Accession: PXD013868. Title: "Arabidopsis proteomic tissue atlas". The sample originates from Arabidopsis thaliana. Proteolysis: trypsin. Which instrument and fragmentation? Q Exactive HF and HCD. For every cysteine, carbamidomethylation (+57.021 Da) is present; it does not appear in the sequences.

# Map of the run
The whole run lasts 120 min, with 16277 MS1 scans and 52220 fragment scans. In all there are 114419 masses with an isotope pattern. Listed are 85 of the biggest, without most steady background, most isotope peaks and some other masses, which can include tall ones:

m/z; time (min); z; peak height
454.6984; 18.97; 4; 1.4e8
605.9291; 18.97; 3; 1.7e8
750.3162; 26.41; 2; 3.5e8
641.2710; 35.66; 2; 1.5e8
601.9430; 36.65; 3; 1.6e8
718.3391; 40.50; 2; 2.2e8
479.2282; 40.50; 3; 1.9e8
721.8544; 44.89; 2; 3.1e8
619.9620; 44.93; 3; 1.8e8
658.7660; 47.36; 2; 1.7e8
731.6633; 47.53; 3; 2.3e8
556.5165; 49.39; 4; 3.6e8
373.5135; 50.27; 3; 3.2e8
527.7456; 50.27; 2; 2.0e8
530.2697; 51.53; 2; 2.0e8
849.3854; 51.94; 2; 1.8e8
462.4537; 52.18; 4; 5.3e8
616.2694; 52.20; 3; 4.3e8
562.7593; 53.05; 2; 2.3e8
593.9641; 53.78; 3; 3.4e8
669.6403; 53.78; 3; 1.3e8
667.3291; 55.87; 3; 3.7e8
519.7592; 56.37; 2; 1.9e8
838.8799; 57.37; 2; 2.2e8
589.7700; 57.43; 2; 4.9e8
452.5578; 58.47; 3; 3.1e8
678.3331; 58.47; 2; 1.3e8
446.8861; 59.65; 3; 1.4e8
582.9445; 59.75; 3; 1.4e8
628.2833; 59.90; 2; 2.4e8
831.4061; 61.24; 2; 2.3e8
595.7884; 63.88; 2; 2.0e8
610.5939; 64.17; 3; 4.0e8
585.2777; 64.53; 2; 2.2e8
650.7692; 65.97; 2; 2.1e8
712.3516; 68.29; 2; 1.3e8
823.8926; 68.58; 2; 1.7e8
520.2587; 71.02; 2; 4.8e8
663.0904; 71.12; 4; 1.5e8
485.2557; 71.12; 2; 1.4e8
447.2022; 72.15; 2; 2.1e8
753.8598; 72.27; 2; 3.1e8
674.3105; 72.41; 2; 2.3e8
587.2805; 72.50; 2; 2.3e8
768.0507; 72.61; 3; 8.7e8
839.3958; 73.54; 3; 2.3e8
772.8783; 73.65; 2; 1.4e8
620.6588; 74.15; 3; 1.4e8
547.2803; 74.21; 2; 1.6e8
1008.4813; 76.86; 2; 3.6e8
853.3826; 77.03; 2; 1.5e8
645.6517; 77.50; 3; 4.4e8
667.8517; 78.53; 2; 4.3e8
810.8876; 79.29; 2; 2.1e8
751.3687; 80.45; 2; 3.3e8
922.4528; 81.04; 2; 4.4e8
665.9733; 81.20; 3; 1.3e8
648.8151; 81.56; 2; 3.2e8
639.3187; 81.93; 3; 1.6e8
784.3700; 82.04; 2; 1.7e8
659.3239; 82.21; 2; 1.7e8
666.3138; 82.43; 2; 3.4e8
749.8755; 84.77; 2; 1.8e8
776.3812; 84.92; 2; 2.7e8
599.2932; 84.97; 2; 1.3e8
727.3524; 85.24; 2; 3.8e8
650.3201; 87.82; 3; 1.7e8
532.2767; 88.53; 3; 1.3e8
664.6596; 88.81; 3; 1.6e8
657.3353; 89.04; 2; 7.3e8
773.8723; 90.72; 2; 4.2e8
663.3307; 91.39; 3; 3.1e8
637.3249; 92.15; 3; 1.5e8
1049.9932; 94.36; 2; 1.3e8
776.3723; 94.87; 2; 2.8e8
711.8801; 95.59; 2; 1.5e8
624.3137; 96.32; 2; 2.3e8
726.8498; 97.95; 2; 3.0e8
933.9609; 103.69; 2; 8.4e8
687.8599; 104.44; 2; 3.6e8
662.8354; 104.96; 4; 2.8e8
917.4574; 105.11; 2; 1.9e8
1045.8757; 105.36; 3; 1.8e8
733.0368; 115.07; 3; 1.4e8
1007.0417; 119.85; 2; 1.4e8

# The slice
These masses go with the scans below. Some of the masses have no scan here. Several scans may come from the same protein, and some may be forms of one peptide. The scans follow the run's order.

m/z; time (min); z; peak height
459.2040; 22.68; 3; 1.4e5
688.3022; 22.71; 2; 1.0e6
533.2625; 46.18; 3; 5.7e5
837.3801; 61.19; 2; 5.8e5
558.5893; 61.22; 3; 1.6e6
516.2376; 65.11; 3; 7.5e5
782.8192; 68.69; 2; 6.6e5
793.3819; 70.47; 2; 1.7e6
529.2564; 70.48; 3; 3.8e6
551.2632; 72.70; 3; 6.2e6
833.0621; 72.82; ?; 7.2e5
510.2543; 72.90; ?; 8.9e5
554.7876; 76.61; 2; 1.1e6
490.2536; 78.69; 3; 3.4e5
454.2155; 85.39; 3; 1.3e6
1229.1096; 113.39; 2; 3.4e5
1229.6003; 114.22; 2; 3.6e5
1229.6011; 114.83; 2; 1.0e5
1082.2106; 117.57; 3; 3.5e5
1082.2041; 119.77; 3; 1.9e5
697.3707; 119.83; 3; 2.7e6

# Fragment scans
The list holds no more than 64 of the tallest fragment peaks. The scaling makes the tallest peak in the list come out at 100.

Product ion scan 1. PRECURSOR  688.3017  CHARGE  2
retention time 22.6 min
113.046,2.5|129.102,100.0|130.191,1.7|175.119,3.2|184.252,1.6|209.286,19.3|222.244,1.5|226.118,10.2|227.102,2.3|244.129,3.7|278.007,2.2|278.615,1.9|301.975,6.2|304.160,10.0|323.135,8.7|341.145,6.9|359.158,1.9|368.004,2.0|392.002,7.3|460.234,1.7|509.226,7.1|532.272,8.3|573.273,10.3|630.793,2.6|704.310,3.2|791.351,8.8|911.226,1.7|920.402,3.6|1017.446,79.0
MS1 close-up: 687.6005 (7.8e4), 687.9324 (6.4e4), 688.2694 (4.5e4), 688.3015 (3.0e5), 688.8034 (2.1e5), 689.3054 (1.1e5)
Best hit: DDKPESGDVEER
Confidence: near certain, 99%
Matched peaks:
  175.119 y1
  304.160 y2
  532.272 y4
  704.310 y6
  791.351 y7
  920.402 y8
  1017.446 y9
  509.226 y9(2+)
  573.273 y10(2+)
  630.793 y11(2+)
  359.158 b3
  341.145 b3-H2O
  227.102 int(PE)
  244.129 int(DK)

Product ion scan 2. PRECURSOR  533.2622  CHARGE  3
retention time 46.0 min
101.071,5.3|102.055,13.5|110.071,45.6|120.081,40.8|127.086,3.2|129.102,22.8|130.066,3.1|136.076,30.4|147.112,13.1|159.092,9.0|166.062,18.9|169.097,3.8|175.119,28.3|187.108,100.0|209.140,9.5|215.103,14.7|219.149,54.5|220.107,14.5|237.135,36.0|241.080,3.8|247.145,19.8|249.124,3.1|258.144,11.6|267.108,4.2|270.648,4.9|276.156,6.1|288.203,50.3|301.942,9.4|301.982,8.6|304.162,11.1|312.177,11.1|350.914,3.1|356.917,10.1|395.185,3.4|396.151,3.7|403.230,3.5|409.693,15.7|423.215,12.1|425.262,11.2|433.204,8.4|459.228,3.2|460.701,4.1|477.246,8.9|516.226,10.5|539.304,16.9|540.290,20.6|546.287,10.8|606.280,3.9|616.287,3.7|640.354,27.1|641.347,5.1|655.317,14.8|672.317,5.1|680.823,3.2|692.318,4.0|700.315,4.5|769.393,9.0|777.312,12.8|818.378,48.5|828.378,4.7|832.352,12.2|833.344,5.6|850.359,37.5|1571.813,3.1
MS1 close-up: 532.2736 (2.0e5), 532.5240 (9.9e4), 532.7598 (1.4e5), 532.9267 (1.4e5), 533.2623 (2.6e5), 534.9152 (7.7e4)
Best hit: VHWYNQETNLHR selected as M+1
Confidence: near certain, 99%
Matched peaks:
  175.119 y1
  312.177 y2
  425.262 y3
  539.304 y4
  640.354 y5
  769.393 y6
  680.823 y10(2+)
  237.135 b2
  423.215 b3
  700.315 b5
  828.378 b6
  672.317 y10-NH3(2+)
  209.140 a2
  101.071 imm Q
  102.055 imm E
  110.071 imm H
  136.076 imm Y
  159.092 imm W

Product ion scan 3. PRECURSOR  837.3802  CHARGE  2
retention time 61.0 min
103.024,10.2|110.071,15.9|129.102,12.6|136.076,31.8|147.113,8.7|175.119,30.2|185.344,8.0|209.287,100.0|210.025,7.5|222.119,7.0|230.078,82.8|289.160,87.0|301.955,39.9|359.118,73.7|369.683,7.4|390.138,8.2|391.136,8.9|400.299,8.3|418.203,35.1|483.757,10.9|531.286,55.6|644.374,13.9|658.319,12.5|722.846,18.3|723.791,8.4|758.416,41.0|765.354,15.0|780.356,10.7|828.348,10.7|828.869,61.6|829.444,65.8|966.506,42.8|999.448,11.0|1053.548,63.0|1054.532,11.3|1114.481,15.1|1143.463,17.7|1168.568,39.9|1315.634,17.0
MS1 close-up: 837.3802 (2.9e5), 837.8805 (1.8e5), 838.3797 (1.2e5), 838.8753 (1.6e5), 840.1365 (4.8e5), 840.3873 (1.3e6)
Best hit: NDEFDSHANILENR
Confidence: near certain, 99%
Matched peaks:
  175.119 y1
  289.160 y2
  418.203 y3
  531.286 y4
  644.374 y5
  758.416 y6
  829.444 y7
  966.506 y8
  483.757 y8(2+)
  1053.548 y9
  1168.568 y10
  1315.634 y11
  658.319 y11(2+)
  722.846 y12(2+)
  780.356 y13(2+)
  230.078 b2
  359.118 b3
  1143.463 b10
  828.869 precursor-NH3(2+)
  110.071 imm H

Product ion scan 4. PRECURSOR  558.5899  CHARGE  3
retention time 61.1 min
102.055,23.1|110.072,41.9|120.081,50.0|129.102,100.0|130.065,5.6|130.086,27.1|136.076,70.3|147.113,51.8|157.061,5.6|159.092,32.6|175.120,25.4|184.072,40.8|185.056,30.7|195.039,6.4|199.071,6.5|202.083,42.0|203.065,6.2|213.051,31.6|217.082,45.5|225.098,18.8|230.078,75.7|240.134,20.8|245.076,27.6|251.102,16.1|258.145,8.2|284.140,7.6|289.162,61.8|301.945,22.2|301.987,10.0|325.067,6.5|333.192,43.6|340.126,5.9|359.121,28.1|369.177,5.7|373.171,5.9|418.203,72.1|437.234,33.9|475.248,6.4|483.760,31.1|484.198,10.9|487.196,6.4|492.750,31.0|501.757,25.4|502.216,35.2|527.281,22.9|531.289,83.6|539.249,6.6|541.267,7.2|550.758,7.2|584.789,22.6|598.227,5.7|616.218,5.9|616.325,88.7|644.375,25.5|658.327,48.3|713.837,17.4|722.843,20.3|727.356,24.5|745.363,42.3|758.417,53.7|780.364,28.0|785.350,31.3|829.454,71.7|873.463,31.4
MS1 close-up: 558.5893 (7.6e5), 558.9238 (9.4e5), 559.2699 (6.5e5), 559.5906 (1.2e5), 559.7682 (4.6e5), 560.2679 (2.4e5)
The same neutral mass as scan 3, at another charge and at about the same time. The peaks in common include scan 3's y4, y5, y6, y7, y8(2+), y11(2+), y12(2+) and y13(2+).
Best hit: NDEFDSHANILENR
Confidence: near certain, 99%
Matched peaks:
  175.120 y1
  289.162 y2
  418.203 y3
  531.289 y4
  644.375 y5
  758.417 y6
  829.454 y7
  483.760 y8(2+)
  527.281 y9(2+)
  584.789 y10(2+)
  658.327 y11(2+)
  722.843 y12(2+)
  780.364 y13(2+)
  230.078 b2
  359.121 b3
  475.248 y8-NH3(2+)
  713.837 y12-H2O(2+)
  213.051 b2-NH3
  202.083 a2
  185.056 int(DS-H2O)
  203.065 int(DS)
  225.098 int(SH)
  340.126 int(DSH)
  487.196 int(FDSH)
  102.055 imm E
  110.072 imm H
  120.081 imm F
Likely co-fragmented peptide: DEKEPWWK [z=2] - y1 147.113, b2 245.076, y2 333.192, b3 373.171, b4 502.216, y4 616.325, y5 745.363, b6 785.350, y6 873.463

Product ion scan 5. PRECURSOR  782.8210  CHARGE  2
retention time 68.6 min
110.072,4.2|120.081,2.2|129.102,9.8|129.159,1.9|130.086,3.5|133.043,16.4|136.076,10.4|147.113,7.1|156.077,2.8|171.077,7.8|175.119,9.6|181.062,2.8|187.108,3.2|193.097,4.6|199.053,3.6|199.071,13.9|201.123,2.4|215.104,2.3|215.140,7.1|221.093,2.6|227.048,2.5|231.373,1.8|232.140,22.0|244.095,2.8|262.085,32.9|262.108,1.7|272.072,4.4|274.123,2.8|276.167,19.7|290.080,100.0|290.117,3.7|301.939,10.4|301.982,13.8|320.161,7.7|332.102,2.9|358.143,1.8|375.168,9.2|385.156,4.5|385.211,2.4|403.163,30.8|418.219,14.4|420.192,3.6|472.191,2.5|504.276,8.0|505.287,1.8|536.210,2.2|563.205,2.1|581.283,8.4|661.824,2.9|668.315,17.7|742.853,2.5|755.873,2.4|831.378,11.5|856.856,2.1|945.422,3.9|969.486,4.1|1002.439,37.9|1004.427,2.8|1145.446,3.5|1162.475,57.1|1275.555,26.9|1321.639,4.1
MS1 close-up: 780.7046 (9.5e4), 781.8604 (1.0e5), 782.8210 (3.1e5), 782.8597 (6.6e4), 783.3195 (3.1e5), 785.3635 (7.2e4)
Best hit: CEICGNYSYWGR
Confidence: near certain, 99%
Matched peaks:
  175.119 y1
  232.140 y2
  418.219 y3
  581.283 y4
  668.315 y5
  831.378 y6
  945.422 y7
  1002.439 y8
  1162.475 y9
  1275.555 y10
  290.080 b2
  403.163 b3
  1145.446 y9-NH3
  272.072 b2-H2O
  385.156 b3-H2O
  133.043 a1
  262.085 a2
  375.168 a3
  274.123 int(IC)
  332.102 int(CGN)
  136.076 imm Y

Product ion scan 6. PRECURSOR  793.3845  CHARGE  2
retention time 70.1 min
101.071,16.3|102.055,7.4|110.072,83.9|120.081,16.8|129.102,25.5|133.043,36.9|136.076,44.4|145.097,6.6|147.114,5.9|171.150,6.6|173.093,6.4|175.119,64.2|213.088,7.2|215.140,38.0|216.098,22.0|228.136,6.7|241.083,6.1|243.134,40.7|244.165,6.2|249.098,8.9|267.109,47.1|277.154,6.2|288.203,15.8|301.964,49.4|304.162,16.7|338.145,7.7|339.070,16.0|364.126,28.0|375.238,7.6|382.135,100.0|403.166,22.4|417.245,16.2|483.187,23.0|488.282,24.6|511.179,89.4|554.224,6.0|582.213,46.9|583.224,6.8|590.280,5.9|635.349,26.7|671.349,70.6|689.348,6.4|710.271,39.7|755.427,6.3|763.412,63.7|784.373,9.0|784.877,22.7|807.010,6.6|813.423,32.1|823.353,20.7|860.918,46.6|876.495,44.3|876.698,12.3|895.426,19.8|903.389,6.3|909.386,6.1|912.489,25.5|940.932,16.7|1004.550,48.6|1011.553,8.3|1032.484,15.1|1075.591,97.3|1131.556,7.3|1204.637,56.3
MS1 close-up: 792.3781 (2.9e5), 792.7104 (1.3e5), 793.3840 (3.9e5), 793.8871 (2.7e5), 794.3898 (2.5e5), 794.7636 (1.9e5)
Best hit: DEHEAQIQFALER
Confidence: near certain, 99%
Matched peaks:
  175.119 y1
  304.162 y2
  417.245 y3
  488.282 y4
  635.349 y5
  763.412 y6
  876.495 y7
  1004.550 y8
  1075.591 y9
  1204.637 y10
  671.349 y11(2+)
  382.135 b3
  511.179 b4
  582.213 b5
  710.271 b6
  823.353 b7
  364.126 b3-H2O
  483.187 a4
  554.224 a5
  784.373 precursor-H2O(2+)
  784.877 precursor-NH3(2+)
  215.140 int(LE-CO)
  243.134 int(LE)
  249.098 int(EH-H2O)
  267.109 int(EH)
  338.145 int(HEA)
  101.071 imm Q
  102.055 imm E
  110.072 imm H
  120.081 imm F

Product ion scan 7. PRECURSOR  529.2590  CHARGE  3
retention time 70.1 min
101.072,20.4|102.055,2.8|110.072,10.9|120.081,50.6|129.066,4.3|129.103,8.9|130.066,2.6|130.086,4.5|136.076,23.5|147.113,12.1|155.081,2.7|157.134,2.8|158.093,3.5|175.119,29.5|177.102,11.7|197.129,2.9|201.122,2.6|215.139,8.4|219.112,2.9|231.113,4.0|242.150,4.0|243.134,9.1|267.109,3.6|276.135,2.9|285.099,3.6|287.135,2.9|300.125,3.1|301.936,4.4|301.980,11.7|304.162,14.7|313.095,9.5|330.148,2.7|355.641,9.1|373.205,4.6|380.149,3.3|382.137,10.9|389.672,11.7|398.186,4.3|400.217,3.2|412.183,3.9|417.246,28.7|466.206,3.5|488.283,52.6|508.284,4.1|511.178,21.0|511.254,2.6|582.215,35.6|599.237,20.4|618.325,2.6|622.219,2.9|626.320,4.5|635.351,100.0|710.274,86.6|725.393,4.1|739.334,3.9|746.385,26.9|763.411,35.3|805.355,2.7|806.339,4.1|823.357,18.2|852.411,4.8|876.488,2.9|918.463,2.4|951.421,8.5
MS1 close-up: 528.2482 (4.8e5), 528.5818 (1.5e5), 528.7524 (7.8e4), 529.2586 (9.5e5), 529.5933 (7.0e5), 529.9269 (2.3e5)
Same neutral mass as scan 6, at another charge and at about the same time. Recurring here: scan 6's b7, y1, y2, y3, y4, y5, y6 and y7.
Best hit: DEHEAQIQFALER
Confidence: near certain, 99%
Matched peaks:
  175.119 y1
  304.162 y2
  417.246 y3
  488.283 y4
  635.351 y5
  763.411 y6
  876.488 y7
  382.137 b3
  511.178 b4
  582.215 b5
  710.274 b6
  355.641 b6(2+)
  823.357 b7
  412.183 b7(2+)
  951.421 b8
  158.093 y1-NH3
  287.135 y2-NH3
  400.217 y3-NH3
  618.325 y5-NH3
  746.385 y6-NH3
  373.205 y6-H2O(2+)
  805.355 b7-H2O
  806.339 b7-NH3
  215.139 int(LE-CO)
  219.112 int(FA)
  242.150 int(QI)
  243.134 int(LE)
  267.109 int(EH)
  276.135 int(QF)
  466.206 int(HEAQ)
  101.072 imm Q
  102.055 imm E
  110.072 imm H
  120.081 imm F

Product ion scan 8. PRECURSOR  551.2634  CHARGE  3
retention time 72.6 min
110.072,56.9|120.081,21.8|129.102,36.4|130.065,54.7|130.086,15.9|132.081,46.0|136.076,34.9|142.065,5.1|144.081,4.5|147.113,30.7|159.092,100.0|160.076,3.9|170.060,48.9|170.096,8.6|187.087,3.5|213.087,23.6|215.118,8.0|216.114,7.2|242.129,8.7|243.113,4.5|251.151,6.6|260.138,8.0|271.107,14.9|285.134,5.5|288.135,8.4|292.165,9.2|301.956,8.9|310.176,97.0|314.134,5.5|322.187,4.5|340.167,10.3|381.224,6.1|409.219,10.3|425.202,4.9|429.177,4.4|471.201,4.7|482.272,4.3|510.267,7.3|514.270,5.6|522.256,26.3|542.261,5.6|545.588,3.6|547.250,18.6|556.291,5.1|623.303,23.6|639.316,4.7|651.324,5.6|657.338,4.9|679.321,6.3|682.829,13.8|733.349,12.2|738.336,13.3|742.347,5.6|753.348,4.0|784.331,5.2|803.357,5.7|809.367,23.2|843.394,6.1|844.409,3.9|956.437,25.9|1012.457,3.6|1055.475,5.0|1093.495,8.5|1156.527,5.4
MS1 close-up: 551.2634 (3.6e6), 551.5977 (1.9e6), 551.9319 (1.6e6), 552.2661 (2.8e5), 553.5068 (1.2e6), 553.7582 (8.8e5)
Best hit: WTSALHFADTPDYK
Confidence: near certain, 99%
Matched peaks:
  147.113 y1
  310.176 y2
  425.202 y3
  522.256 y4
  623.303 y5
  738.336 y6
  809.367 y7
  956.437 y8
  1093.495 y9
  547.250 y9(2+)
  639.316 y11(2+)
  682.829 y12(2+)
  733.349 y13(2+)
  288.135 b2
  129.102 y1-H2O
  130.086 y1-NH3
  292.165 y2-H2O
  260.138 a2
  545.588 precursor-NH3(3+)
  213.087 int(PD)
  251.151 int(LH)
  285.134 int(HF)
  314.134 int(DTP)
  322.187 int(ALH)
  409.219 int(SALH)
  471.201 int(HFAD)
  110.072 imm H
  120.081 imm F
  136.076 imm Y
  159.092 imm W

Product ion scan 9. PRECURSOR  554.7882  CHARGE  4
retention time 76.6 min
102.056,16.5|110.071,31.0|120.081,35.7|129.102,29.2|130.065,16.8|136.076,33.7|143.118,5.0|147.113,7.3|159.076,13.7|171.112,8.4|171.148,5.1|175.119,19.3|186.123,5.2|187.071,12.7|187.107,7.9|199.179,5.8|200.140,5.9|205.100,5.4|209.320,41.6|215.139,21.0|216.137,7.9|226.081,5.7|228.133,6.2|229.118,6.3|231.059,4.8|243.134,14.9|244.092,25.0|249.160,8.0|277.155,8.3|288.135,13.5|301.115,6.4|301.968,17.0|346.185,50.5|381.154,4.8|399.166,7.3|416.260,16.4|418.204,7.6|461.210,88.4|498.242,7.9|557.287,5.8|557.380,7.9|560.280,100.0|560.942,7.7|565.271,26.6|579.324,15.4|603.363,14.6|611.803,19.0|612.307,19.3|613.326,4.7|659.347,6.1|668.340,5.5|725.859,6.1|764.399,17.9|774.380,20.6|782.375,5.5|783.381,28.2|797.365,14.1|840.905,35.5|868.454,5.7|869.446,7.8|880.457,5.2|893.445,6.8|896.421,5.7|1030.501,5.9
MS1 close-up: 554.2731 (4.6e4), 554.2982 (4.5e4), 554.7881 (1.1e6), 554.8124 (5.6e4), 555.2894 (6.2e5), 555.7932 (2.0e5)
Best hit: not identified

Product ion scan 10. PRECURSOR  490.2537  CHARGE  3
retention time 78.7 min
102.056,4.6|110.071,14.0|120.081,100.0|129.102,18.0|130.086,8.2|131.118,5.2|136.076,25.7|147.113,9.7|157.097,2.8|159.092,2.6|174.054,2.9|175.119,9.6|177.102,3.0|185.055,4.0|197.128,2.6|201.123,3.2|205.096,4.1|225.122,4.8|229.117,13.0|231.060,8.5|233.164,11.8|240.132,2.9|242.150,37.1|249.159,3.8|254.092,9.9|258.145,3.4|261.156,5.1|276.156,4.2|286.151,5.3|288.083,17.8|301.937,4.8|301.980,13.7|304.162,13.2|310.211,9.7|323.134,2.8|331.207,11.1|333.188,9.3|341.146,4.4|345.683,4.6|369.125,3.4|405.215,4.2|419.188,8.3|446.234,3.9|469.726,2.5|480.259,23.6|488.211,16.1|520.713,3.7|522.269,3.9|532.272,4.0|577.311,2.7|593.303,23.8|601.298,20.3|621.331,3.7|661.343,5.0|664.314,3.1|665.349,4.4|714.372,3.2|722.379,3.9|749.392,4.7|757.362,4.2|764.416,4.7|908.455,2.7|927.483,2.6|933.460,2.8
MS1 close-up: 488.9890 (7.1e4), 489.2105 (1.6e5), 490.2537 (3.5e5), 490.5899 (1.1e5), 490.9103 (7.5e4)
Best hit: FGVTHYVEFIEK
Confidence: near certain, 99%
Matched peaks:
  147.113 y1
  276.156 y2
  665.349 y5
  764.416 y6
  927.483 y7
  661.343 y11(2+)
  205.096 b2
  304.162 b3
  405.215 b4
  933.460 b8
  129.102 y1-H2O
  130.086 y1-NH3
  258.145 y2-H2O
  286.151 b3-H2O
  177.102 a2
  102.056 imm E
  110.071 imm H
  120.081 imm F
  136.076 imm Y

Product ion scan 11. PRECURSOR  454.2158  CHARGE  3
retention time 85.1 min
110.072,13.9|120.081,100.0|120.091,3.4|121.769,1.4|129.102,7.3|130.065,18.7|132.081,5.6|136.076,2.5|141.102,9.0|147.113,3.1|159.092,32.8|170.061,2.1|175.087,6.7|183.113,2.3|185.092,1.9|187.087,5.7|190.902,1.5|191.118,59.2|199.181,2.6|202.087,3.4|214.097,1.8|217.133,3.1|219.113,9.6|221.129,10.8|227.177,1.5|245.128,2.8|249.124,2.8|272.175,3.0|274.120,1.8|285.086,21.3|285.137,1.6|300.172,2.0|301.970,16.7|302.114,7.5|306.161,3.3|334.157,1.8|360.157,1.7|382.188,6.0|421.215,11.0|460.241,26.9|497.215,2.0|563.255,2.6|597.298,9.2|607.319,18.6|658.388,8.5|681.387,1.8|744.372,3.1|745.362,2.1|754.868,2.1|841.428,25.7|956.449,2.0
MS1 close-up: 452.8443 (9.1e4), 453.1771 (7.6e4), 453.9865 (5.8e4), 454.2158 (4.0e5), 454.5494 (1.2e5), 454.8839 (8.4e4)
Best hit: AFWDPFHPSEK
Confidence: near certain, 99%
Matched peaks:
  147.113 y1
  460.241 y4
  597.298 y5
  744.372 y6
  841.428 y7
  421.215 y7(2+)
  956.449 y8
  219.113 b2
  129.102 y1-H2O
  563.255 y9-NH3(2+)
  191.118 a2
  185.092 int(PS)
  217.133 int(PF-CO)
  245.128 int(PF)
  274.120 int(WD-CO)
  285.137 int(FH)
  302.114 int(WD)
  306.161 int(FW-CO)
  334.157 int(FW)
  360.157 int(DPF)
  382.188 int(PFH)
  497.215 int(DPFH)
  110.072 imm H
  120.081 imm F
  159.092 imm W

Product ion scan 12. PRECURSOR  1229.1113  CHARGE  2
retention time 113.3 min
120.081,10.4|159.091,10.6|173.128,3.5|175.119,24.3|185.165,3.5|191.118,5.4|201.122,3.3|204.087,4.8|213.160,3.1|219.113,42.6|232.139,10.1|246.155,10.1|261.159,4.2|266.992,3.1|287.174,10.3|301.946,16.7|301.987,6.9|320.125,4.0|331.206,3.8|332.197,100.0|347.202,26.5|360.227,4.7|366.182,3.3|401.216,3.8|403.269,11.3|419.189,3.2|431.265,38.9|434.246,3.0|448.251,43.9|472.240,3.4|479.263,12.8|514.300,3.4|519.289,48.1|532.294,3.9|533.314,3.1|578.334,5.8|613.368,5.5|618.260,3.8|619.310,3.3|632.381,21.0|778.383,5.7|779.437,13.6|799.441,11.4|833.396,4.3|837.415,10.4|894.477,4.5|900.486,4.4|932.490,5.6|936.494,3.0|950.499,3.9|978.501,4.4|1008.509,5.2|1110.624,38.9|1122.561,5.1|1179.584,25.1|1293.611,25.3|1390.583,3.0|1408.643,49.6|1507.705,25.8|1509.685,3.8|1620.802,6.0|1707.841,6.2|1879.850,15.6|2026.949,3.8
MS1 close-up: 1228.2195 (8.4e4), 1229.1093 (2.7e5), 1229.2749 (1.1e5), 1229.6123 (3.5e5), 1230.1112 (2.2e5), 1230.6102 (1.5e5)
Best hit: AFLVFGDSLVDNGNNDFLATTAR
Confidence: near certain, 99%
Matched peaks:
  175.119 y1
  246.155 y2
  347.202 y3
  448.251 y4
  519.289 y5
  632.381 y6
  779.437 y7
  894.477 y8
  1008.509 y9
  1122.561 y10
  1179.584 y11
  1293.611 y12
  1408.643 y13
  1507.705 y14
  1620.802 y15
  1707.841 y16
  2026.949 y19
  219.113 b2
  332.197 b3
  431.265 b4
  578.334 b5
  837.415 b8
  950.499 b9
  932.490 b9-H2O
  191.118 a2
  403.269 a4
  173.128 int(SL-CO)
  185.165 int(LV-CO)
  201.122 int(SL)
  213.160 int(LV)
  261.159 int(FL)
  320.125 int(FGD)
  360.227 int(FLV)
  419.189 int(VFGD)
  120.081 imm F

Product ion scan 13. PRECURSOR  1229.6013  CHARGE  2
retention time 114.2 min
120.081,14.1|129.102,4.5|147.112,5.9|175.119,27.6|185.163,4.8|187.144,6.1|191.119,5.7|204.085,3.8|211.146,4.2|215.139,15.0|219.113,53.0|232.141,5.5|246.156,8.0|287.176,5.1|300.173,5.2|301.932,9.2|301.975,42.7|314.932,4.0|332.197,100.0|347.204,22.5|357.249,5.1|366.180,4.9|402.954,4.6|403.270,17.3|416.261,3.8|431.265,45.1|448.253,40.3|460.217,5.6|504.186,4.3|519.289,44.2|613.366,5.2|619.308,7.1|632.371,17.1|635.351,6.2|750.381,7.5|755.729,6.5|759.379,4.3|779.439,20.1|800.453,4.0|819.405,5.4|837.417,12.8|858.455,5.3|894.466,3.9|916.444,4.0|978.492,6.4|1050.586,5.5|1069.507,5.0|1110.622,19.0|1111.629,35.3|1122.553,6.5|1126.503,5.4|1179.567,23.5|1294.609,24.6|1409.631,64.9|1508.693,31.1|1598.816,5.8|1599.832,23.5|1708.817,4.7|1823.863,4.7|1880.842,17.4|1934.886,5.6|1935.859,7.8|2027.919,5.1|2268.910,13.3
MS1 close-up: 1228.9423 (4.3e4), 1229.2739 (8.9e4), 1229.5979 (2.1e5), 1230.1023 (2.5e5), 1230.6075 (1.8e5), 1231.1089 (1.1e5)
Against scan 12, the neutral mass is about 0.98 Da heavier. Shared peaks include scan 12's y3, y4, y5, y6, y7, y8, y10 and y11. Shifted by that mass: that scan's y12 to 1294.609, y13 to 1409.631, y14 to 1508.693, y16 to 1708.817, y19 to 2027.919.
Best hit: AFLVFGDSLVDN[+0.9840]GNNDFLATTAR
Confidence: near certain, 99%
Matched peaks:
  175.119 y1
  246.156 y2
  347.204 y3
  448.253 y4
  519.289 y5
  632.371 y6
  779.439 y7
  894.466 y8
  1122.553 y10
  1179.567 y11
  1294.609 y12
  1409.631 y13
  1508.693 y14
  1708.817 y16
  1823.863 y17
  1880.842 y18
  2027.919 y19
  219.113 b2
  332.197 b3
  431.265 b4
  635.351 b6
  750.381 b7
  837.417 b8
  819.405 b8-H2O
  191.119 a2
  403.270 a4
  120.081 imm F

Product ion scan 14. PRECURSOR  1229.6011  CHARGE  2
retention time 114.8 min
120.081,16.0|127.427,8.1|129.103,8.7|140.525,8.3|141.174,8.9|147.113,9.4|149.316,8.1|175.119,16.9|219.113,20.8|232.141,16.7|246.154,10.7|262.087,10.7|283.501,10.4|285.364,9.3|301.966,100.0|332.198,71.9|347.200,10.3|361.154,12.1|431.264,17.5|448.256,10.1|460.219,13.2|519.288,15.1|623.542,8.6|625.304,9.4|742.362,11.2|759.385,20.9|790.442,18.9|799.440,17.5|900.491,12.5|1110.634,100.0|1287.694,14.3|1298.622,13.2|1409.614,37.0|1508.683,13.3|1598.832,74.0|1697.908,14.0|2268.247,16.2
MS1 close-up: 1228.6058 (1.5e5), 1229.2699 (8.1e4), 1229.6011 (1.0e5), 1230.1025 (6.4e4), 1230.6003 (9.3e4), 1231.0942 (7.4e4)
Same precursor as scan 13. The peaks in common include that scan's b4, y1, y2, y3, y4, y5, y13 and y14.
Best hit: AFLVFGDSLVDN[+0.9840]GNNDFLATTAR
Confidence: toss-up, 55%
Other possibilities: AFLVFGDSLVDNGNN[+0.9840]DFLATTAR (long shot, 20%); AFLVFGDSLVDNGN[+0.9840]NDFLATTAR (long shot, 15%)
Matched peaks for the first candidate:
  175.119 y1
  246.154 y2
  347.200 y3
  448.256 y4
  519.288 y5
  1409.614 y13
  1508.683 y14
  219.113 b2
  332.198 b3
  431.264 b4
  120.081 imm F

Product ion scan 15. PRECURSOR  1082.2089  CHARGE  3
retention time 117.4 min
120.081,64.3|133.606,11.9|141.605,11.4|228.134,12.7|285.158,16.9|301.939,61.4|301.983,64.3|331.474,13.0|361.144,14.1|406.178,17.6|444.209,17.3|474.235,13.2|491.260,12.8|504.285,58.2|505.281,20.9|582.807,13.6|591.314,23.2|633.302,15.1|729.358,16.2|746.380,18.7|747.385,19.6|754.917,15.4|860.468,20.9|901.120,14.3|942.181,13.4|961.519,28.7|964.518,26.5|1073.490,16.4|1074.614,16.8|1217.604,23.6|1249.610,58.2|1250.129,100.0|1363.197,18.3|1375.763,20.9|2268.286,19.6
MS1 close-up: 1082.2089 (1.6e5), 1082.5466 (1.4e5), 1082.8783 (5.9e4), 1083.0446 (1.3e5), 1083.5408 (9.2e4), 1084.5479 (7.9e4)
Best hit: FSNGLNIPDLISEHLGQESPMPYLSPM[+15.9949]LK selected as M+1
Confidence: very likely, 90%
Matched peaks:
  504.285 y4
  591.314 y5
  964.518 y8
  1249.610 y22(2+)
  1363.197 y24(2+)
  406.178 b4
  633.302 b6
  746.380 b7
  729.358 b7-NH3
  285.158 int(NGL)
  120.081 imm F
  747.385 b7 M+1

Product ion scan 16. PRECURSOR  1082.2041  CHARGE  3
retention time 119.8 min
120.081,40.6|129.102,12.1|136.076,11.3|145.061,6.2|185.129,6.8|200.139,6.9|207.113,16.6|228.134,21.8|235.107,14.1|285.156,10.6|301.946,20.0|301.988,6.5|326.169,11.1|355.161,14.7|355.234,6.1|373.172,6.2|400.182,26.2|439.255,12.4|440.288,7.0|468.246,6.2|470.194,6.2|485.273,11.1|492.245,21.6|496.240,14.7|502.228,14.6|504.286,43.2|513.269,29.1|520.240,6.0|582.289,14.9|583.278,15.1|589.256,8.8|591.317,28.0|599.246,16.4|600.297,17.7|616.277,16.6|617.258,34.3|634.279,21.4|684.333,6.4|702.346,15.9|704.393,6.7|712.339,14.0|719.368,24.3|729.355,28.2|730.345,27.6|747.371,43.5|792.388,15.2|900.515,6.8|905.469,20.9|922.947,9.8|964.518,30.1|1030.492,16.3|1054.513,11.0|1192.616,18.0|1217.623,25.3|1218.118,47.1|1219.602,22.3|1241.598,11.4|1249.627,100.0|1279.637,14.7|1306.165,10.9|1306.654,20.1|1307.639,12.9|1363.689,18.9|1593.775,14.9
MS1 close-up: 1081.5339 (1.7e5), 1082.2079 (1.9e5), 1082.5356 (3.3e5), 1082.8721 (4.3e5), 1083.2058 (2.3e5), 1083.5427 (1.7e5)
Best hit: FSN[+0.9840]GLNIPDLISEHLGQESPMPYLSPM[+15.9949]LK
Confidence: very likely, 85%
Other possibilities: other (long shot, 15%)
Matched peaks:
  504.286 y4
  591.317 y5
  704.393 y6
  964.518 y8
  1192.616 y10
  1279.637 y11
  1593.775 y14
  1030.492 y18(2+)
  1249.627 y22(2+)
  1306.165 y23(2+)
  235.107 b2
  520.240 b5
  634.279 b6
  747.371 b7
  129.102 y1-H2O
  440.288 y4-CH4SO
  900.515 y8-CH4SO
  1217.623 y22-CH4SO(2+)
  502.228 b5-H2O
  616.277 b6-H2O
  617.258 b6-NH3
  729.355 b7-H2O
  730.345 b7-NH3
  1054.513 b10-H2O
  207.113 a2
  492.245 a5
  719.368 a7
  200.139 int(LN-CO)
  228.134 int(LN)
  285.156 int(GLN)
  326.169 int(IPD)
  373.172 int(SN[+0.9840]GL)
  400.182 int(N[+0.9840]GLN)
  439.255 int(IPDL)
  120.081 imm F
  136.076 imm Y
  1218.118 y22-CH4SO(2+) M+1

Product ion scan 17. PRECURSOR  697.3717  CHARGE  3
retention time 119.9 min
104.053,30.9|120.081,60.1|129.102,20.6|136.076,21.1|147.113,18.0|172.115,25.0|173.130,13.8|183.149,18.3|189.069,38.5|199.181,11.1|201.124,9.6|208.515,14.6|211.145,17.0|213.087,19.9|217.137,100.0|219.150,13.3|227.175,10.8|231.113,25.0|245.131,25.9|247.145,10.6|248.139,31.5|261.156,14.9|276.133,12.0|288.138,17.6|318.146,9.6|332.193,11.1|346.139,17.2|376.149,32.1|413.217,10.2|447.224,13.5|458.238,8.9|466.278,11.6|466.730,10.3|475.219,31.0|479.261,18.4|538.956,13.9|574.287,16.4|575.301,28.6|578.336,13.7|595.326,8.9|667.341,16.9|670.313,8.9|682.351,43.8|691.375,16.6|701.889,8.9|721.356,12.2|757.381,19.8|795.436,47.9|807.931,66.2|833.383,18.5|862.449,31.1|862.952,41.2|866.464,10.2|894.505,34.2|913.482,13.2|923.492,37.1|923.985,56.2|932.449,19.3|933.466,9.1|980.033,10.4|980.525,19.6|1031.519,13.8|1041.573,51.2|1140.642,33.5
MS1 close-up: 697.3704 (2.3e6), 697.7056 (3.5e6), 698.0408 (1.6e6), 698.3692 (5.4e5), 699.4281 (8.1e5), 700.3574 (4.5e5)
Best hit: QFSLPDYVVFVISEYRK
Confidence: near certain, 99%
Matched peaks:
  147.113 y1
  466.278 y3
  595.326 y4
  682.351 y5
  795.436 y6
  894.505 y7
  1041.573 y8
  1140.642 y9
  701.889 y11(2+)
  807.931 y13(2+)
  276.133 b2
  129.102 y1-H2O
  346.139 b3-NH3
  458.238 b4-H2O
  833.383 b7-H2O
  932.449 b8-H2O
  1031.519 b9-H2O
  248.139 a2
  376.149 int(PDY)
  475.219 int(PDYV)
  574.287 int(PDYVV)
  721.356 int(PDYVVF)
  120.081 imm F
  136.076 imm Y

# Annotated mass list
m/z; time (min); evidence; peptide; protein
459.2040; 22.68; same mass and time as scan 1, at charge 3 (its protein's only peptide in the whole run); DDKPESGDVEER; T22A6.30 (rests on one peptide)
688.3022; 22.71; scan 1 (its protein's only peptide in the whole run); DDKPESGDVEER; T22A6.30 (rests on one peptide)
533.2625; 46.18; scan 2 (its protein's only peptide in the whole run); VHWYNQETNLHR selected as M+1; ENDO3 (rests on one peptide)
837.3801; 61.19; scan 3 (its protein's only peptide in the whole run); NDEFDSHANILENR; ABA3 (rests on one peptide)
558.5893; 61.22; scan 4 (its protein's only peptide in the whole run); NDEFDSHANILENR; ABA3 (rests on one peptide)
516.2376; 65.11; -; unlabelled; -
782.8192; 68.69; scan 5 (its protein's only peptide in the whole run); CEICGNYSYWGR; ATO (rests on one peptide)
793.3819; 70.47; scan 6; DEHEAQIQFALER; At2g40280 (or a close relative)
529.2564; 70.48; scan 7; DEHEAQIQFALER; At2g40280 (or a close relative)
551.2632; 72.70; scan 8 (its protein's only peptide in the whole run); WTSALHFADTPDYK; ENDO3 (rests on one peptide)
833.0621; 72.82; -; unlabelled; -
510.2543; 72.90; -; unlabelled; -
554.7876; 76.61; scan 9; unlabelled; -
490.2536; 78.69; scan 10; FGVTHYVEFIEK; At2g40280
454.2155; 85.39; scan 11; AFWDPFHPSEK; At5g33370
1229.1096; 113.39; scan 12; AFLVFGDSLVDNGNNDFLATTAR; At5g33370
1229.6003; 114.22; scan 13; AFLVFGDSLVDN[+0.9840]GNNDFLATTAR; At5g33370
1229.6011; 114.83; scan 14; AFLVFGDSLVDN[+0.9840]GNNDFLATTAR (uncertain); At5g33370
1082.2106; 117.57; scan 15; FSNGLNIPDLISEHLGQESPMPYLSPM[+15.9949]LK selected as M+1; At5g33370
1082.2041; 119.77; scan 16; FSN[+0.9840]GLNIPDLISEHLGQESPMPYLSPM[+15.9949]LK; At5g33370
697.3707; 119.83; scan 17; QFSLPDYVVFVISEYRK; At5g33370

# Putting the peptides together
- Scans 2 and 8: 2 peptides of Endonuclease 3 (ENDO3, Q8LDW6). These scans cover residues 79-92 and 166-177 of its 294 residues.
- Scans 6, 7 and 10: 2 peptides of Probable methyltransferase PMT23 (At2g40280, Q9SIZ3). These scans cover residues 183-194 and 236-248 of its 589 residues. 1 of the peptides could also come from a close relative.
- Scans 11, 12, 13, 14, 15, 16 and 17: 4 peptides of GDSL esterase/lipase At5g33370 (At5g33370, Q8LB81). These scans cover residues 30-52, 71-99, 186-202 and 324-334 of its 366 residues.